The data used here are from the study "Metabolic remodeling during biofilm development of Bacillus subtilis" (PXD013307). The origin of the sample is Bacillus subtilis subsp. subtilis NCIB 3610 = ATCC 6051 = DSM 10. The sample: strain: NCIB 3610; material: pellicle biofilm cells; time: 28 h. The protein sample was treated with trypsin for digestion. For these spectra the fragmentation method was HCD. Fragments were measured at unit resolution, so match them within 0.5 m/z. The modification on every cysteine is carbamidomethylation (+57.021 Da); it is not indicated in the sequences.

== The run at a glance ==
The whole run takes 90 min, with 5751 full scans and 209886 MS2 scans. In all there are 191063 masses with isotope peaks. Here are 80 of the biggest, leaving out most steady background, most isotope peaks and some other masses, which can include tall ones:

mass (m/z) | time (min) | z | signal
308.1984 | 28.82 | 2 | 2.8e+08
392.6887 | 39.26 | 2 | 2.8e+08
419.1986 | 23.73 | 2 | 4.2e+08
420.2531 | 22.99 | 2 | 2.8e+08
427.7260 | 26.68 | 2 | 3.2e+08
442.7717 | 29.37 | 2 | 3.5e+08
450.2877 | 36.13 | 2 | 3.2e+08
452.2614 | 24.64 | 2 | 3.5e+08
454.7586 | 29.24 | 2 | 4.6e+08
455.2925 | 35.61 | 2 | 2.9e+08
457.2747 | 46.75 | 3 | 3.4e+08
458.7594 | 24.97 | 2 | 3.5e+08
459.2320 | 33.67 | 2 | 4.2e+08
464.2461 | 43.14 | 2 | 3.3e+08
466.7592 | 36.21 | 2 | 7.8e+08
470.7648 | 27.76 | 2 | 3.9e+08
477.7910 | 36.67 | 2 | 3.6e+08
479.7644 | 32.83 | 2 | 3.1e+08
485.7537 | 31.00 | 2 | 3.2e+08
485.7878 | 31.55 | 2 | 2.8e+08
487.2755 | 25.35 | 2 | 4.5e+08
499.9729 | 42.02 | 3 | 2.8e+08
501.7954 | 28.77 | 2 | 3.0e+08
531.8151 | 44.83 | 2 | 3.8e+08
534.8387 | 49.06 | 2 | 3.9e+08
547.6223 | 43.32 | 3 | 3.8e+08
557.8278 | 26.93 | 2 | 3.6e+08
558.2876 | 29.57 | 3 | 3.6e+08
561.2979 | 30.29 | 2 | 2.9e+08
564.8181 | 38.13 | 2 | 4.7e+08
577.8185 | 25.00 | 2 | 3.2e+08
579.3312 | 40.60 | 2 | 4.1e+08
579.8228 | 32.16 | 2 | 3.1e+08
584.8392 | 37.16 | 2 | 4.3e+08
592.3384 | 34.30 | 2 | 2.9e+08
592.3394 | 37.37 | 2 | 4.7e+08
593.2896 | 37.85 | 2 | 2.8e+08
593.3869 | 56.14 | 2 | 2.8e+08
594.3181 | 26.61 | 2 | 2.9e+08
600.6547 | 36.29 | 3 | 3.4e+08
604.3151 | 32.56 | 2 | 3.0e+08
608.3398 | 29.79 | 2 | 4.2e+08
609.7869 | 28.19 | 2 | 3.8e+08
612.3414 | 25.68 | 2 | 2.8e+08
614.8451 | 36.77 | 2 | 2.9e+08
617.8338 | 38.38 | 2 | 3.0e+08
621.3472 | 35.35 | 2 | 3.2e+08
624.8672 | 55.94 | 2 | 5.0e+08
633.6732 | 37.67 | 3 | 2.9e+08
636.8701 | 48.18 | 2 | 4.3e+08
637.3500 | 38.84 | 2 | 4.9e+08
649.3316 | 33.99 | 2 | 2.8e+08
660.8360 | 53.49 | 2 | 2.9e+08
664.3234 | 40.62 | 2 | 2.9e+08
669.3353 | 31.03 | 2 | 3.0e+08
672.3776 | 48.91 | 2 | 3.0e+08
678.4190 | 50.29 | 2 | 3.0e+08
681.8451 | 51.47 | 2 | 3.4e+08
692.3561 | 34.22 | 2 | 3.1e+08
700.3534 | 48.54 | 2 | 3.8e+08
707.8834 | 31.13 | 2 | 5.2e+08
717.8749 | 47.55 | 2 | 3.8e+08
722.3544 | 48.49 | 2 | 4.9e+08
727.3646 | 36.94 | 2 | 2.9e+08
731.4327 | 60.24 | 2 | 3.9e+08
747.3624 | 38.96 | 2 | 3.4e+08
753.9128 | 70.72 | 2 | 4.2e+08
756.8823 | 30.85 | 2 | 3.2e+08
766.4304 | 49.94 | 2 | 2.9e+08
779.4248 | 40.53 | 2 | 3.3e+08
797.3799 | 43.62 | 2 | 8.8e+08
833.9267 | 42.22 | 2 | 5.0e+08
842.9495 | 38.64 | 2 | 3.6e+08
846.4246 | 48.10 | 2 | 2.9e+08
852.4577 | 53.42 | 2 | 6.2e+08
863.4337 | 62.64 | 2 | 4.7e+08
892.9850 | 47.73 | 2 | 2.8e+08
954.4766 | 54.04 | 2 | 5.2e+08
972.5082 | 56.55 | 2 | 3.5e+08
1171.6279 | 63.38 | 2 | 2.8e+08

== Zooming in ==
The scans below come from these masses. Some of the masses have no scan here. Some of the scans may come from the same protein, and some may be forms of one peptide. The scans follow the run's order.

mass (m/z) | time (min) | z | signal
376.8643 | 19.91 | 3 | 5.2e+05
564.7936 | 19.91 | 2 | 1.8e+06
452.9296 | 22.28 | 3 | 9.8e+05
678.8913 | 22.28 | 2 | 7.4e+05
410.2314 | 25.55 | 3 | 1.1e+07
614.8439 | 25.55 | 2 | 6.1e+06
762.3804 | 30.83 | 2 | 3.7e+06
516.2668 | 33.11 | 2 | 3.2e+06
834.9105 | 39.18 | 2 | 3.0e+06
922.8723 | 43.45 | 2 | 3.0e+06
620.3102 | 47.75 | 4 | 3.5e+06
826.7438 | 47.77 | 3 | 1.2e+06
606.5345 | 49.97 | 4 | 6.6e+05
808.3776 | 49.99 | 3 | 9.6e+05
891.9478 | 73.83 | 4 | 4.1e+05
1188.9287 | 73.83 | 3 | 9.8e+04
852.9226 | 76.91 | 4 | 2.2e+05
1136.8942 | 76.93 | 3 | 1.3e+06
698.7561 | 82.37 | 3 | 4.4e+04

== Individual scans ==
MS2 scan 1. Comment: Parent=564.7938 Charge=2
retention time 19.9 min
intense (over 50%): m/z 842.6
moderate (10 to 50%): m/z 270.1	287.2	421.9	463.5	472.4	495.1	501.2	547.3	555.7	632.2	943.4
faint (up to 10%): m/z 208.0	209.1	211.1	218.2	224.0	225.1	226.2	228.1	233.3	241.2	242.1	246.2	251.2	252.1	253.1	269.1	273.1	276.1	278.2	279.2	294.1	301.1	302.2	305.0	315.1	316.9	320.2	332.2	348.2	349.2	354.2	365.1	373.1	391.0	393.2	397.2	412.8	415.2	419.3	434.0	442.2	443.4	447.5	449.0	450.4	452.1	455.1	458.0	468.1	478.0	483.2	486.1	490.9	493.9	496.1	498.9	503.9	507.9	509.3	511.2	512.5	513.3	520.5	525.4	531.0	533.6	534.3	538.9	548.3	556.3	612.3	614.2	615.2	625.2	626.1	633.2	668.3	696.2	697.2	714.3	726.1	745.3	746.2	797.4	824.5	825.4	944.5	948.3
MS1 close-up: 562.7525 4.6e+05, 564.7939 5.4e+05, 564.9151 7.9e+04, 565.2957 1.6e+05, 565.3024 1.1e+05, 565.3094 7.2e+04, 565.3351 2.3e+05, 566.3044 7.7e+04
Top hit: NATPIHYNAK, probability 80% / NATPLHYNAK, probability 15%
Leucine and isoleucine cannot be told apart here.
From: Toxin YeeF (yeeF, O31506) (or a close relative)
Fragment ions, taking the likeliest candidate: 842.6 (y7); 421.9 (y7++); 632.2 (y5); 472.4 (y8++); 287.2 (b3); 943.4 (y8); 495.1 (y4); 270.1 (b3-NH3); 555.7 (parent-H2O++); 633.2 (y5 M+1); 745.3 (y6); 332.2 (y3); 218.2 (y2); 269.1 (b3-H2O); 496.1 (y4 M+1); 944.5 (y8 M+1); 797.4 (b7); 746.2 (y6 M+1)

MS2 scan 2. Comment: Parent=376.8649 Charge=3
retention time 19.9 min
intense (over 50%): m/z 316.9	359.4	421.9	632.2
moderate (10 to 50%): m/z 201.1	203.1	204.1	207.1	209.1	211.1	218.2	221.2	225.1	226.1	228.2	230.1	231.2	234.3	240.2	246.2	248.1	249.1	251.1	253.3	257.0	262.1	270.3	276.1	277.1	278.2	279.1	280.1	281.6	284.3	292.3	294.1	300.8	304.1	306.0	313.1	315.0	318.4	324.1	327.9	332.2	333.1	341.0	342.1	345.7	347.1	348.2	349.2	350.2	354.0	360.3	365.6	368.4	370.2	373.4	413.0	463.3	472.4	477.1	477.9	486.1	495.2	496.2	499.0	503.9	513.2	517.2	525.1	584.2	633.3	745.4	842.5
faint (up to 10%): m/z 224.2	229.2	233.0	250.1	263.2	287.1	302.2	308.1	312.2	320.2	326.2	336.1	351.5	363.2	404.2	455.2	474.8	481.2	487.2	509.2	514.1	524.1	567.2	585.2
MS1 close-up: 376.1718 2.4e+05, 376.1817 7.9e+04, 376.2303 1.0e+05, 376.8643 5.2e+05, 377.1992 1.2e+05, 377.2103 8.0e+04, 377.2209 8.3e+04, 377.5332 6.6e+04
Top hit: NATPIHYNAK, probability 80% / NATPLHYNAK, probability 15%
Leucine and isoleucine cannot be told apart here.
From: Toxin YeeF (yeeF, O31506) (or a close relative)
Fragment ions, taking the likeliest candidate: 421.9 (y7++); 632.2 (y5); 316.9 (y5++); 495.2 (y4); 332.2 (y3); 373.4 (y6++); 745.4 (y6); 218.2 (y2); 633.3 (y5 M+1); 496.2 (y4 M+1); 472.4 (y8++); 842.5 (y7); 287.1 (b3)

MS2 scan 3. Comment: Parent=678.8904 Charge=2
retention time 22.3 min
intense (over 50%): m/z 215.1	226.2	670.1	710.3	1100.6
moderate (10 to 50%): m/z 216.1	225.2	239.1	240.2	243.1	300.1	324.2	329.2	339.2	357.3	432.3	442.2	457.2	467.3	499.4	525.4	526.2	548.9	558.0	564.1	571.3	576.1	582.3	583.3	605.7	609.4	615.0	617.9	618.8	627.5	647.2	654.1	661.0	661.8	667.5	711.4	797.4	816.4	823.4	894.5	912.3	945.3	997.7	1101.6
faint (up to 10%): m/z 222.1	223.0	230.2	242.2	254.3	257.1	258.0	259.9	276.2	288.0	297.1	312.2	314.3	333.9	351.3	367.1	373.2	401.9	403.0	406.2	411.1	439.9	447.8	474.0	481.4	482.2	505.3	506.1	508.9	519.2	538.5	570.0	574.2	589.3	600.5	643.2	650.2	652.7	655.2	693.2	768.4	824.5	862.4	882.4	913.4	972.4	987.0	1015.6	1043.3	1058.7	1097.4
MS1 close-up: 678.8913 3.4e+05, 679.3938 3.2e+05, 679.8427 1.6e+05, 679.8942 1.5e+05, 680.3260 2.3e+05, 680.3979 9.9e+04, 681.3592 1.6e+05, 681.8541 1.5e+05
Top hit: KQGGYIPGVRPGK, probability 99%
From: Protein translocase subunit SecY (secY, P16336)
Fragment ions: 710.3 (y7); 670.1 (parent-H2O++); 1100.6 (y11); 1101.6 (y11 M+1); 711.4 (y7 M+1); 647.2 (b6); 615.0 (y12++); 239.1 (b2-H2O); 823.4 (y8); 457.2 (y4); 314.3 (b3); 257.1 (b2); 297.1 (b3-NH3); 882.4 (b9-H2O); 824.5 (y8 M+1)

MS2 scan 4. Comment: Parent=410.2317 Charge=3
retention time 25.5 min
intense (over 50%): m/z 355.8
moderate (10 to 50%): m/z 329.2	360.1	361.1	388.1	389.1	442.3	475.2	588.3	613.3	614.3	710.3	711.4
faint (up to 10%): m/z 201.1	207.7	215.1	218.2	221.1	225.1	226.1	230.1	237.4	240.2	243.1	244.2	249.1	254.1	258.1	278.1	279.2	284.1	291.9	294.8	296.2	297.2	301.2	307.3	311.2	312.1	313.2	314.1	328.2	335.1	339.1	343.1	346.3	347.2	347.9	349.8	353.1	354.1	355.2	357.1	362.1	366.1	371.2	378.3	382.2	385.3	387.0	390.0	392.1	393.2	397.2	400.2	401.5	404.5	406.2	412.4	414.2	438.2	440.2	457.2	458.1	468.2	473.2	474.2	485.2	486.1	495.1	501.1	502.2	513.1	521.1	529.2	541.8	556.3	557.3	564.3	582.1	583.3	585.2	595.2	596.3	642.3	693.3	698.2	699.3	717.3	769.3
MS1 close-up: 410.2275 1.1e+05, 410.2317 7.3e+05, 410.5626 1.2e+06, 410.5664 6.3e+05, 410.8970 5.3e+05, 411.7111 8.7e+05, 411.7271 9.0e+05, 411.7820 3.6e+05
Top hit: QGGYIPGVRPGK, probability 99%
From: Protein translocase subunit SecY (secY, P16336)
Fragment ions: 355.8 (y7++); 710.3 (y7); 613.3 (y6); 388.1 (b4-H2O); 614.3 (y6 M+1); 711.4 (y7 M+1); 457.2 (y4); 501.1 (b5-H2O); 404.5 (parent-H2O+++); 556.3 (y5); 301.2 (y3); 243.1 (b3); 458.1 (y4 M+1); 557.3 (y5 M+1)

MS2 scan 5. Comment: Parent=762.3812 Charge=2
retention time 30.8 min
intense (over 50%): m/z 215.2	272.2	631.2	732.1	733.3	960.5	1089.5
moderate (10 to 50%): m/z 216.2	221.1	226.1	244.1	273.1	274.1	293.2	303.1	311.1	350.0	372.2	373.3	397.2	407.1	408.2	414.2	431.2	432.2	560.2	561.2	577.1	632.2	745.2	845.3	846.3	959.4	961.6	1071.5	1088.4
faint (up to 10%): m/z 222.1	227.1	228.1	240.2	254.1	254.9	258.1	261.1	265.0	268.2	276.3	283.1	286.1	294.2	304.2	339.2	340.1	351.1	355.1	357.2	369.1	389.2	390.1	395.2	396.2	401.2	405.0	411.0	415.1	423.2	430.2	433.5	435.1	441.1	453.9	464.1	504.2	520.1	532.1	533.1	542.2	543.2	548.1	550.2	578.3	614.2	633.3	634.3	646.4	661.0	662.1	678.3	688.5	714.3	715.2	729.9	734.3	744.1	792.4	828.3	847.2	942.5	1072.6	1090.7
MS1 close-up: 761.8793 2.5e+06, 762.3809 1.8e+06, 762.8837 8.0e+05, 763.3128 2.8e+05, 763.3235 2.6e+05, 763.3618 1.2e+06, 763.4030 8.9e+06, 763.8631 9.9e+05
Top hit: TIGYENLTAEQQR isolated at M+1, probability 98%
From: Toxin YeeF (yeeF, O31506)
Fragment ions: 732.1 (y6); 215.2 (b2); 272.2 (b3); 631.2 (y5); 959.4 (y8); 431.2 (y3); 560.2 (y4); 1088.4 (y9); 845.3 (y7); 407.1 (a4); 303.1 (y2); 244.1 (a3); 432.2 (y3 M+1); 414.2 (y3-NH3 or y7-H2O++); 678.3 (b6); 543.2 (y4-NH3); 254.1 (b3-H2O); 714.3 (y6-H2O); 435.1 (b4); 828.3 (y7-NH3); 423.2 (y7++); 542.2 (y4-H2O); 614.2 (y5-NH3)

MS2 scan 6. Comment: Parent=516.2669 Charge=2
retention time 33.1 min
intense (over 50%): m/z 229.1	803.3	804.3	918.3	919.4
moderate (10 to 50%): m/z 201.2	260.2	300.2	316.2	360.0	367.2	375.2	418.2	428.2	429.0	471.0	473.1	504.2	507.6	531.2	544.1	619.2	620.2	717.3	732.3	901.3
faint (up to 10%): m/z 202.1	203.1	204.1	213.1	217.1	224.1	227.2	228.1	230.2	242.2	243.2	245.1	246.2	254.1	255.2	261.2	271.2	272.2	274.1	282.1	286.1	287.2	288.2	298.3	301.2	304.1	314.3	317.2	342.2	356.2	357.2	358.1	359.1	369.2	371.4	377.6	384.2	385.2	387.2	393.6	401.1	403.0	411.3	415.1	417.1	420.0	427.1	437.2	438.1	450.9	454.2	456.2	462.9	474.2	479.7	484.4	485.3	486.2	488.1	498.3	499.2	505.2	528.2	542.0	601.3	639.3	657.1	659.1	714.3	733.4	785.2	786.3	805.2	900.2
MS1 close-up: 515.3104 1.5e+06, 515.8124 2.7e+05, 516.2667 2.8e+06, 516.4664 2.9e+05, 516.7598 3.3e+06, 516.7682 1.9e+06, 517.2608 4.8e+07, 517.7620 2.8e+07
Top hit: LDALDEDLK, probability 99%
From: Toxin YeeF (yeeF, O31506)
Fragment ions: 229.1 (b2); 803.3 (y7); 918.3 (y8); 201.2 (a2); 619.2 (y5); 300.2 (b3); 732.3 (y6); 260.2 (y2); 504.2 (y4); 901.3 (y8-NH3); 620.2 (y5 M+1); 375.2 (y3); 733.4 (y6 M+1); 357.2 (y3-H2O); 639.3 (b6-H2O); 282.1 (b3-H2O); 601.3 (y5-H2O); 786.3 (y7-NH3); 714.3 (y6-H2O); 528.2 (b5); 505.2 (y4 M+1)

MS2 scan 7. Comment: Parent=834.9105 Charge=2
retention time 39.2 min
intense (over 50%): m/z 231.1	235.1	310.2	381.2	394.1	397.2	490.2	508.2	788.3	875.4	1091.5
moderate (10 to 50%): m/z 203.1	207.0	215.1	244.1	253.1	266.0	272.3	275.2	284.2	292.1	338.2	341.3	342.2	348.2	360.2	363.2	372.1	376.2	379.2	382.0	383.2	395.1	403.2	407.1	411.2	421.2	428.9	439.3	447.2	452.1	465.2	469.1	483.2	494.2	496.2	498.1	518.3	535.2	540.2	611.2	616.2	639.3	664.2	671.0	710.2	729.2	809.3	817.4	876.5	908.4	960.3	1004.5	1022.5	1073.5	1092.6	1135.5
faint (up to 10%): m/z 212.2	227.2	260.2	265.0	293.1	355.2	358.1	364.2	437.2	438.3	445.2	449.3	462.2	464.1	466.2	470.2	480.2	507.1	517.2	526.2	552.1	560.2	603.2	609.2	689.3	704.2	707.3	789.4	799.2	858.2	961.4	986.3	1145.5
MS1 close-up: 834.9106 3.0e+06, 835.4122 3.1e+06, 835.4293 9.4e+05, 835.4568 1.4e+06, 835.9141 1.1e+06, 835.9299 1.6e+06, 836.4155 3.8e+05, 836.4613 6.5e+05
Top hit: TEYALSEPNEQFIK, probability 99%
From: Toxin YeeF (yeeF, O31506)
Fragment ions: 231.1 (b2); 875.4 (y7); 394.1 (b3); 1091.5 (y9); 203.1 (a2); 407.1 (y3); 465.2 (b4); 876.5 (y7 M+1); 535.2 (y4); 1092.6 (y9 M+1); 1004.5 (y8); 664.2 (y5); 447.2 (b4-H2O); 1073.5 (y9-H2O); 518.3 (y4-NH3); 395.1 (b3 M+1); 376.2 (b3-H2O); 517.2 (y4-H2O); 260.2 (y2); 437.2 (a4); 560.2 (b5-H2O); 466.2 (b4 M+1)

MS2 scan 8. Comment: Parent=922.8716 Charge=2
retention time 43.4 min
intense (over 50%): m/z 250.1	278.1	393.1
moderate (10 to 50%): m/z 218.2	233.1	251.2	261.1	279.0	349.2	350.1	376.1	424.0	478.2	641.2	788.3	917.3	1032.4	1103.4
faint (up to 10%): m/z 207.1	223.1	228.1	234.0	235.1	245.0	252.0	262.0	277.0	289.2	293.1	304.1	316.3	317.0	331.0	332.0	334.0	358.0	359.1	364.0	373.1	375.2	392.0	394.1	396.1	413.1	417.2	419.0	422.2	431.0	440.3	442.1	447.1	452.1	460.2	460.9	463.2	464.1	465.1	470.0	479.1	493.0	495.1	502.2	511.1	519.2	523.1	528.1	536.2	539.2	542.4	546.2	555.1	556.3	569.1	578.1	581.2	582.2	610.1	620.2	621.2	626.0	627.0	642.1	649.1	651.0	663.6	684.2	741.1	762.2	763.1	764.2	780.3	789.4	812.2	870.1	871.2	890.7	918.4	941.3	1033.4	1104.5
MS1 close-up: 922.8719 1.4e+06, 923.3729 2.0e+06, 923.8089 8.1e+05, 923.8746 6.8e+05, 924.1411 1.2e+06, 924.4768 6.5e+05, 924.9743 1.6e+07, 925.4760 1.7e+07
Top hit: NYDYADADEFYEMAK, probability 99%
From: Toxin YeeF (yeeF, O31506)
Fragment ions: 250.1 (a2); 278.1 (b2); 393.1 (b3); 261.1 (b2-NH3); 349.2 (y3); 1103.4 (y9); 641.2 (y5); 478.2 (y4); 1032.4 (y8); 376.1 (b3-NH3); 218.2 (y2); 788.3 (y6); 917.3 (y7); 375.2 (b3-H2O); 460.2 (y4-H2O); 642.1 (y5 M+1); 1104.5 (y9 M+1); 394.1 (b3 M+1); 1033.4 (y8 M+1); 479.1 (y4 M+1); 789.4 (y6 M+1); 332.0 (y3-NH3); 918.4 (y7 M+1); 528.1 (a4); 610.1 (b5-NH3); 539.2 (b4-NH3)

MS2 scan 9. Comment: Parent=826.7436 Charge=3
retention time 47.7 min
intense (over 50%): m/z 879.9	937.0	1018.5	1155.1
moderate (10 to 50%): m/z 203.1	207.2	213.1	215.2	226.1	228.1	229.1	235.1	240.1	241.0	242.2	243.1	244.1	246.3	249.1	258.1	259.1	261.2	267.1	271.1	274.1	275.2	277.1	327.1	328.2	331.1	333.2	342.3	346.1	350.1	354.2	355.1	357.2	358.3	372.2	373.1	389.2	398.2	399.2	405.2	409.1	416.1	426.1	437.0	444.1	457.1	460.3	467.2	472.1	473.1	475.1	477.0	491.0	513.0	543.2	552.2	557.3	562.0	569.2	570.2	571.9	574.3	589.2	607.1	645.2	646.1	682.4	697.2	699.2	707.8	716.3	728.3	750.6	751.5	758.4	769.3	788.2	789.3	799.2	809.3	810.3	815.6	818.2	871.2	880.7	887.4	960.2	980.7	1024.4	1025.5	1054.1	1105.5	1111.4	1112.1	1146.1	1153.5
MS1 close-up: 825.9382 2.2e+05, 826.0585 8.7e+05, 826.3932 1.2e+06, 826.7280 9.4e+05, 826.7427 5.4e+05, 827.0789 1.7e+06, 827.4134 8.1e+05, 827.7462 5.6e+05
Top hit: GLSDAYIEESFLEHELANANKK, probability 99%
From: Toxin YeeF (yeeF, O31506)
Fragment ions: 937.0 (y16++); 879.9 (y15++); 1024.4 (y9); 460.3 (y4); 355.1 (b4-H2O); 887.4 (y8); 815.6 (y14++); 258.1 (b3); 645.2 (y6); 444.1 (b5); 426.1 (b5-H2O); 1025.5 (y9 M+1); 1153.5 (y10); 389.2 (y3); 758.4 (y7); 574.3 (y5); 240.1 (b3-H2O); 607.1 (b6)

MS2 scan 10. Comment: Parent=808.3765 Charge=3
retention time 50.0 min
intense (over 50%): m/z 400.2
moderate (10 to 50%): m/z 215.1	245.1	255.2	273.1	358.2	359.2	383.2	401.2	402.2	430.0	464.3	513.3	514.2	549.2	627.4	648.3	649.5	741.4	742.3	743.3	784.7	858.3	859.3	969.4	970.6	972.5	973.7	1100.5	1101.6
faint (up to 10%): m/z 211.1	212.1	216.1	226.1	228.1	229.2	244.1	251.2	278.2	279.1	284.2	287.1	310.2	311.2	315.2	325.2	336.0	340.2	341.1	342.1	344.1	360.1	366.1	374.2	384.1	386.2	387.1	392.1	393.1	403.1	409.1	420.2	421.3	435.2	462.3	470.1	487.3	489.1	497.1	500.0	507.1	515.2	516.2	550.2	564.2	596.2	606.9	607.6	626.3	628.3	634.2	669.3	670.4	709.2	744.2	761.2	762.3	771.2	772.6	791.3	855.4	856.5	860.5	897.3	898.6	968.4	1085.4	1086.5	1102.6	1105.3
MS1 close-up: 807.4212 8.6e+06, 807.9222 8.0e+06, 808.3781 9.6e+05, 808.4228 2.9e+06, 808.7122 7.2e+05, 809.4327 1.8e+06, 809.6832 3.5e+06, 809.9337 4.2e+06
Top hit: AFYHDHVGVADQWIDYIDMK, probability 90%
From: Toxin YeeF (yeeF, O31506)
Fragment ions: 549.2 (b10++); 464.3 (b8++); 393.1 (y3); 669.3 (y5); 278.2 (y2); 771.2 (b6); 897.3 (y7); 634.2 (b5)

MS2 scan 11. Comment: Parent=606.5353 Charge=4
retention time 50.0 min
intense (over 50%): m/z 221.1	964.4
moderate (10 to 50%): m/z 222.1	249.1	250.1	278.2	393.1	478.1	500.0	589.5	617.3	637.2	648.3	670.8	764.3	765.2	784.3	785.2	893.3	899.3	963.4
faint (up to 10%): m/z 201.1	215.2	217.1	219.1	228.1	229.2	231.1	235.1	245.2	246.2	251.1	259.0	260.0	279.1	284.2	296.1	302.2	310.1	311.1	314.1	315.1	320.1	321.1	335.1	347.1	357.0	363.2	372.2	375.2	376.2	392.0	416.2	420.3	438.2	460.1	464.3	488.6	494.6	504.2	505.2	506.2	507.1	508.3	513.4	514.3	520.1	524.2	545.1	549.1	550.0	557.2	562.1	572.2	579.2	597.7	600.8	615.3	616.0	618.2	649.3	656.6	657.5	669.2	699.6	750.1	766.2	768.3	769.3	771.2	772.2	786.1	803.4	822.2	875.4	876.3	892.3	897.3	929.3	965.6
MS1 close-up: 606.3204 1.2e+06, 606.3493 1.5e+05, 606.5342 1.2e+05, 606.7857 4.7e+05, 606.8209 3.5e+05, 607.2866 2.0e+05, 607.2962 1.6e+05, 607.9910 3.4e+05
The same neutral mass as scan 10, at another charge and at about the same time. The peaks in common include that scan's b6, y2, y3 and y7.
Top hit: AFYHDHVGVADQWIDYIDMK, probability 99%
From: Toxin YeeF (yeeF, O31506)
Fragment ions: 670.8 (b12++); 764.3 (b13++); 784.3 (y6); 393.1 (y3); 278.2 (y2); 785.2 (y6 M+1); 899.3 (a8); 201.1 (b2-H2O); 375.2 (y3-H2O); 506.2 (y4); 897.3 (y7); 219.1 (b2); 771.2 (b6)

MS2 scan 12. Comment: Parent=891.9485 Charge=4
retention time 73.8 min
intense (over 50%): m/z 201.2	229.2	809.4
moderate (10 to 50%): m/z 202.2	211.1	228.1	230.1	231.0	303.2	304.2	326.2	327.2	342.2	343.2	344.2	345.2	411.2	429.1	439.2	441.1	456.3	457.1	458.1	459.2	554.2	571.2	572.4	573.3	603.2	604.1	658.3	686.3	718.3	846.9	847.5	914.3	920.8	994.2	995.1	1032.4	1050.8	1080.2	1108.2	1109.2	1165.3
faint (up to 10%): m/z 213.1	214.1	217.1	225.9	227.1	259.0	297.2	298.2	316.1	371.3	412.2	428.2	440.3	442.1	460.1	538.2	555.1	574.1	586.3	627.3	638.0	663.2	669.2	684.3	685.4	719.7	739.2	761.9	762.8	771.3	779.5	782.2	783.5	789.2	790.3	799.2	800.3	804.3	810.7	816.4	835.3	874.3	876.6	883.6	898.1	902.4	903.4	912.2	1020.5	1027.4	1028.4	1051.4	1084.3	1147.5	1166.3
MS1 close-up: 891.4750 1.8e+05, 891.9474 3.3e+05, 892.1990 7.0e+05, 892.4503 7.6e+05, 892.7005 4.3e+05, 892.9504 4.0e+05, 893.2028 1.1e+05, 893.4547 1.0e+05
Top hit: DILNDIDDILPLDLFSTETFKDELADANDKR, probability 99%
From: Toxin YeeF (yeeF, O31506)
Fragment ions: 201.2 (a2); 229.2 (b2); 809.4 (y21+++); 303.2 (y2); 920.8 (y16++); 571.2 (b5); 994.2 (y17++); 342.2 (b3); 439.2 (b4-NH3); 1108.2 (y19++); 554.2 (b5-NH3); 603.2 (y5); 1050.8 (y18++); 211.1 (b2-H2O); 456.3 (b4); 718.3 (y6); 638.0 (y11++); 761.9 (y13++); 789.2 (y7); 684.3 (b6); 898.1 (b16-H2O++); 428.2 (a4); 586.3 (y5-NH3); 902.4 (y8); 1027.4 (b9); 440.3 (b4-NH3 M+1)

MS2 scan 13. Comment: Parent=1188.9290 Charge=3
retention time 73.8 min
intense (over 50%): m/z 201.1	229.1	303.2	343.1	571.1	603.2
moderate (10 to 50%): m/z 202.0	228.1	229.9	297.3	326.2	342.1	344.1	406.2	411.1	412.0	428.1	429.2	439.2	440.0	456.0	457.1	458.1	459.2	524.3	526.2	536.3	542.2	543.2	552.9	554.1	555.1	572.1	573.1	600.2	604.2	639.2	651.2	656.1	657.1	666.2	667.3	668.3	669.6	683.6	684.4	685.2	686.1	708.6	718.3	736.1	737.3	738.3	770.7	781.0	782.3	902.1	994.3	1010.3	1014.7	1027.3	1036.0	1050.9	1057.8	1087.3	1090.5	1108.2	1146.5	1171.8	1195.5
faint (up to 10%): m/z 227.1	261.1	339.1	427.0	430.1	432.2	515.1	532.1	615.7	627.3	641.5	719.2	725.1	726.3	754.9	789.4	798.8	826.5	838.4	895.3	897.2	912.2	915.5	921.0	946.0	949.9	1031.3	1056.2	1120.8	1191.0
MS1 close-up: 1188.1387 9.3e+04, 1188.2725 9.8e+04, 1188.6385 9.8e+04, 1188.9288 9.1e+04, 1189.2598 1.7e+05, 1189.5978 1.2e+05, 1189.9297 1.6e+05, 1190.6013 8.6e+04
The same neutral mass as scan 12, in a different charge state and at about the same time. Recurring here: that scan's b6, b9, y2, y5, y6, y7, y18++ and y19++.
Top hit: DILNDIDDILPLDLFSTETFKDELADANDKR, probability 99%
From: Toxin YeeF (yeeF, O31506)
Fragment ions: 201.1 (a2); 303.2 (y2); 229.1 (b2); 571.1 (b5); 603.2 (y5); 342.1 (b3); 1050.9 (y18++); 572.1 (b5 M+1); 456.0 (b4); 684.4 (b6); 718.3 (y6); 604.2 (y5 M+1); 1027.3 (b9); 1108.2 (y19++); 782.3 (b7-NH3); 1146.5 (y10); 532.1 (y4); 1031.3 (y9); 789.4 (y7); 719.2 (y6 M+1)

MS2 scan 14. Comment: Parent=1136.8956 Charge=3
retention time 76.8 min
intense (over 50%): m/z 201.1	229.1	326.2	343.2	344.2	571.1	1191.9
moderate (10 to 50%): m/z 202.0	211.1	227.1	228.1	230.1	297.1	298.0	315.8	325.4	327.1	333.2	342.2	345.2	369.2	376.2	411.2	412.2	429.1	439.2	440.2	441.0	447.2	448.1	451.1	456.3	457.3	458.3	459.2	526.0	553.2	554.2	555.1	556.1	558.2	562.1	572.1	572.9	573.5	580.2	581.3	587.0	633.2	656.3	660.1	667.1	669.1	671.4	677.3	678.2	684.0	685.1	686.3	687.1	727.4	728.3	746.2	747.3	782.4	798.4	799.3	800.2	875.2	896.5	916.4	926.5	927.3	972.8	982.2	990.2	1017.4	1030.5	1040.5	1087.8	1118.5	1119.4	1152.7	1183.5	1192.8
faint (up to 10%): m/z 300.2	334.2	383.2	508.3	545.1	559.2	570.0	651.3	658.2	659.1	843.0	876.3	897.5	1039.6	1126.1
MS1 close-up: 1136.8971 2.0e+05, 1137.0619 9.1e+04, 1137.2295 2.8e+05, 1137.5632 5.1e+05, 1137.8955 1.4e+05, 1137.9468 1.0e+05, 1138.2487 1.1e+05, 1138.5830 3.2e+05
Against scan 12, this peptide measures about 156.10 Da lighter. Shared peaks include that scan's b2, b3 and b4. Shifted by that mass: scan 12's y5 to 447.2 (y4 here), y7 to 633.2 (y6 here).
Top hit: DILNDIDDILPLDLFSTETFKDELADANDK, probability 99%
From: Toxin YeeF (yeeF, O31506)
Fragment ions: 229.1 (b2); 201.1 (a2); 1191.9 (y21++); 447.2 (y4); 342.2 (b3); 439.2 (b4-NH3); 456.3 (b4); 376.2 (y3); 633.2 (y6); 1118.5 (y10); 553.2 (b5-H2O); 448.1 (y4 M+1); 1119.4 (y10 M+1); 211.1 (b2-H2O); 440.2 (b4-NH3 M+1)

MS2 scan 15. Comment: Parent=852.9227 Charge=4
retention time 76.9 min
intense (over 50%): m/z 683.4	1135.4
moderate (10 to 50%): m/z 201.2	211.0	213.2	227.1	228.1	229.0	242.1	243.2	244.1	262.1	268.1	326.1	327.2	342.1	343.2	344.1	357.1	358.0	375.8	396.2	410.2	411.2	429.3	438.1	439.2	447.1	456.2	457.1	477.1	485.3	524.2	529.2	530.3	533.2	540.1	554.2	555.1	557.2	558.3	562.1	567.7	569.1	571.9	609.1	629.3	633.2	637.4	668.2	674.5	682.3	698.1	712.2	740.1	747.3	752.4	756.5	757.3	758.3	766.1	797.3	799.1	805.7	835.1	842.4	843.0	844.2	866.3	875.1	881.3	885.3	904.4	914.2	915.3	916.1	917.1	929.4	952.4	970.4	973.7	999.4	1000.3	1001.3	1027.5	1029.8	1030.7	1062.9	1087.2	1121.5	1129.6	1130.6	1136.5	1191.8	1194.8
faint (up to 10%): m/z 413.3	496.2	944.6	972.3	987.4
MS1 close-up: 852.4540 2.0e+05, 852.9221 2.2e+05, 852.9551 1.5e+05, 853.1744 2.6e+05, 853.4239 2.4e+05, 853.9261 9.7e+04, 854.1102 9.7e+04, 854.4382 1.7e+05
The same neutral mass as scan 14, in a different charge state and at about the same time. The peaks in common include that scan's b2, b3, b4, y4, y6 and y21++.
Top hit: DILNDIDDILPLDLFSTETFKDELADANDK, probability 99%
From: Toxin YeeF (yeeF, O31506)
Fragment ions: 1135.4 (y20++); 201.2 (a2); 757.3 (y20+++); 342.1 (b3); 229.0 (b2); 914.2 (b8); 1027.5 (b9); 633.2 (y6); 916.1 (y16++); 447.1 (y4); 915.3 (b8 M+1); 562.1 (y5 or y15+++); 554.2 (b5-NH3); 262.1 (y2); 456.2 (b4); 842.4 (y15++); 211.0 (b2-H2O); 438.1 (b4-H2O or y8++); 1191.8 (y21++); 972.3 (y17++ or y9-H2O)

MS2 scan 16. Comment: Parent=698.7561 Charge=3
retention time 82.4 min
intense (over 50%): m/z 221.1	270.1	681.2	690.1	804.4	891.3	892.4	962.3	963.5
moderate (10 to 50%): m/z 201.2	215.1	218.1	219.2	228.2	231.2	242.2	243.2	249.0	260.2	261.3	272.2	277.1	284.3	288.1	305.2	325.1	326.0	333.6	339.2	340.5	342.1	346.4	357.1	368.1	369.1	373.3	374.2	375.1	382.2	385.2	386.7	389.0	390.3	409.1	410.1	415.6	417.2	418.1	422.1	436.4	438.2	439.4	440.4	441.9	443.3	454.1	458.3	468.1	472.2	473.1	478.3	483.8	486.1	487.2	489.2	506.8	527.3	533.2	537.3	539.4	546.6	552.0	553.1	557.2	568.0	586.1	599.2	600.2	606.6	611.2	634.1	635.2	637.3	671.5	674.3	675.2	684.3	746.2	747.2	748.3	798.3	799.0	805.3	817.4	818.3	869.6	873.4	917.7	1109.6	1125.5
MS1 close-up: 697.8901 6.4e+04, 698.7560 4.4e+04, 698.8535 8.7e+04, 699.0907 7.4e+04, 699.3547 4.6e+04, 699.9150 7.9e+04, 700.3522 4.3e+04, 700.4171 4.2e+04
Top hit: VNPAGVIPVIFAVAFLITPR, probability 90%
From: Protein translocase subunit SecY (secY, P16336)
Fragment ions: 272.2 (y2); 373.3 (y3); 817.4 (y7); 746.2 (y6); 486.1 (y4); 568.0 (y10++); 422.1 (b5-NH3); 599.2 (y5); 382.2 (b4); 374.2 (y3 M+1)

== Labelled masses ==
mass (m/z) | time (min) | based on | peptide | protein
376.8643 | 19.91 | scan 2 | NATPIHYNAK (I or L uncertain) | yeeF (or a close relative)
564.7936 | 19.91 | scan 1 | NATPIHYNAK (I or L uncertain) | yeeF (or a close relative)
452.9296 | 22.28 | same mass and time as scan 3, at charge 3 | KQGGYIPGVRPGK | secY
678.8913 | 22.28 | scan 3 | KQGGYIPGVRPGK | secY
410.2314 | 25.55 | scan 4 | QGGYIPGVRPGK | secY
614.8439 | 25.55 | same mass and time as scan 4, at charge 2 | QGGYIPGVRPGK | secY
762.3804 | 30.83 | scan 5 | TIGYENLTAEQQR isolated at M+1 | yeeF
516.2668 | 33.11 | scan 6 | LDALDEDLK | yeeF
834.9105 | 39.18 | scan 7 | TEYALSEPNEQFIK | yeeF
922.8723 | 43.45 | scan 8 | NYDYADADEFYEMAK | yeeF
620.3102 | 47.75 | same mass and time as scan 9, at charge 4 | GLSDAYIEESFLEHELANANKK | yeeF
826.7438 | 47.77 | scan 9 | GLSDAYIEESFLEHELANANKK | yeeF
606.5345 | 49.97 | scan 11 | AFYHDHVGVADQWIDYIDMK | yeeF
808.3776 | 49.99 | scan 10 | AFYHDHVGVADQWIDYIDMK | yeeF
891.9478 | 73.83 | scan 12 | DILNDIDDILPLDLFSTETFKDELADANDKR | yeeF
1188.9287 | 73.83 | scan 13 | DILNDIDDILPLDLFSTETFKDELADANDKR | yeeF
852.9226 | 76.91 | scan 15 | DILNDIDDILPLDLFSTETFKDELADANDK | yeeF
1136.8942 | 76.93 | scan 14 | DILNDIDDILPLDLFSTETFKDELADANDK | yeeF
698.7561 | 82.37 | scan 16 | VNPAGVIPVIFAVAFLITPR | secY

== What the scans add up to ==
- Scans 1, 2, 5, 6, 7, 8, 9, 10, 11, 12, 13, 14 and 15: 9 peptides of Toxin YeeF (yeeF, O31506). These scans cover residues 55-74, 89-110, 124-154, 161-183, 198-207 and 250-277 of its 669 residues. 1 of the peptides could also come from a close relative.
- Scans 3, 4 and 16: 3 peptides of Protein translocase subunit SecY (secY, P16336). These scans cover residues 266-285 and 342-354 of its 431 residues.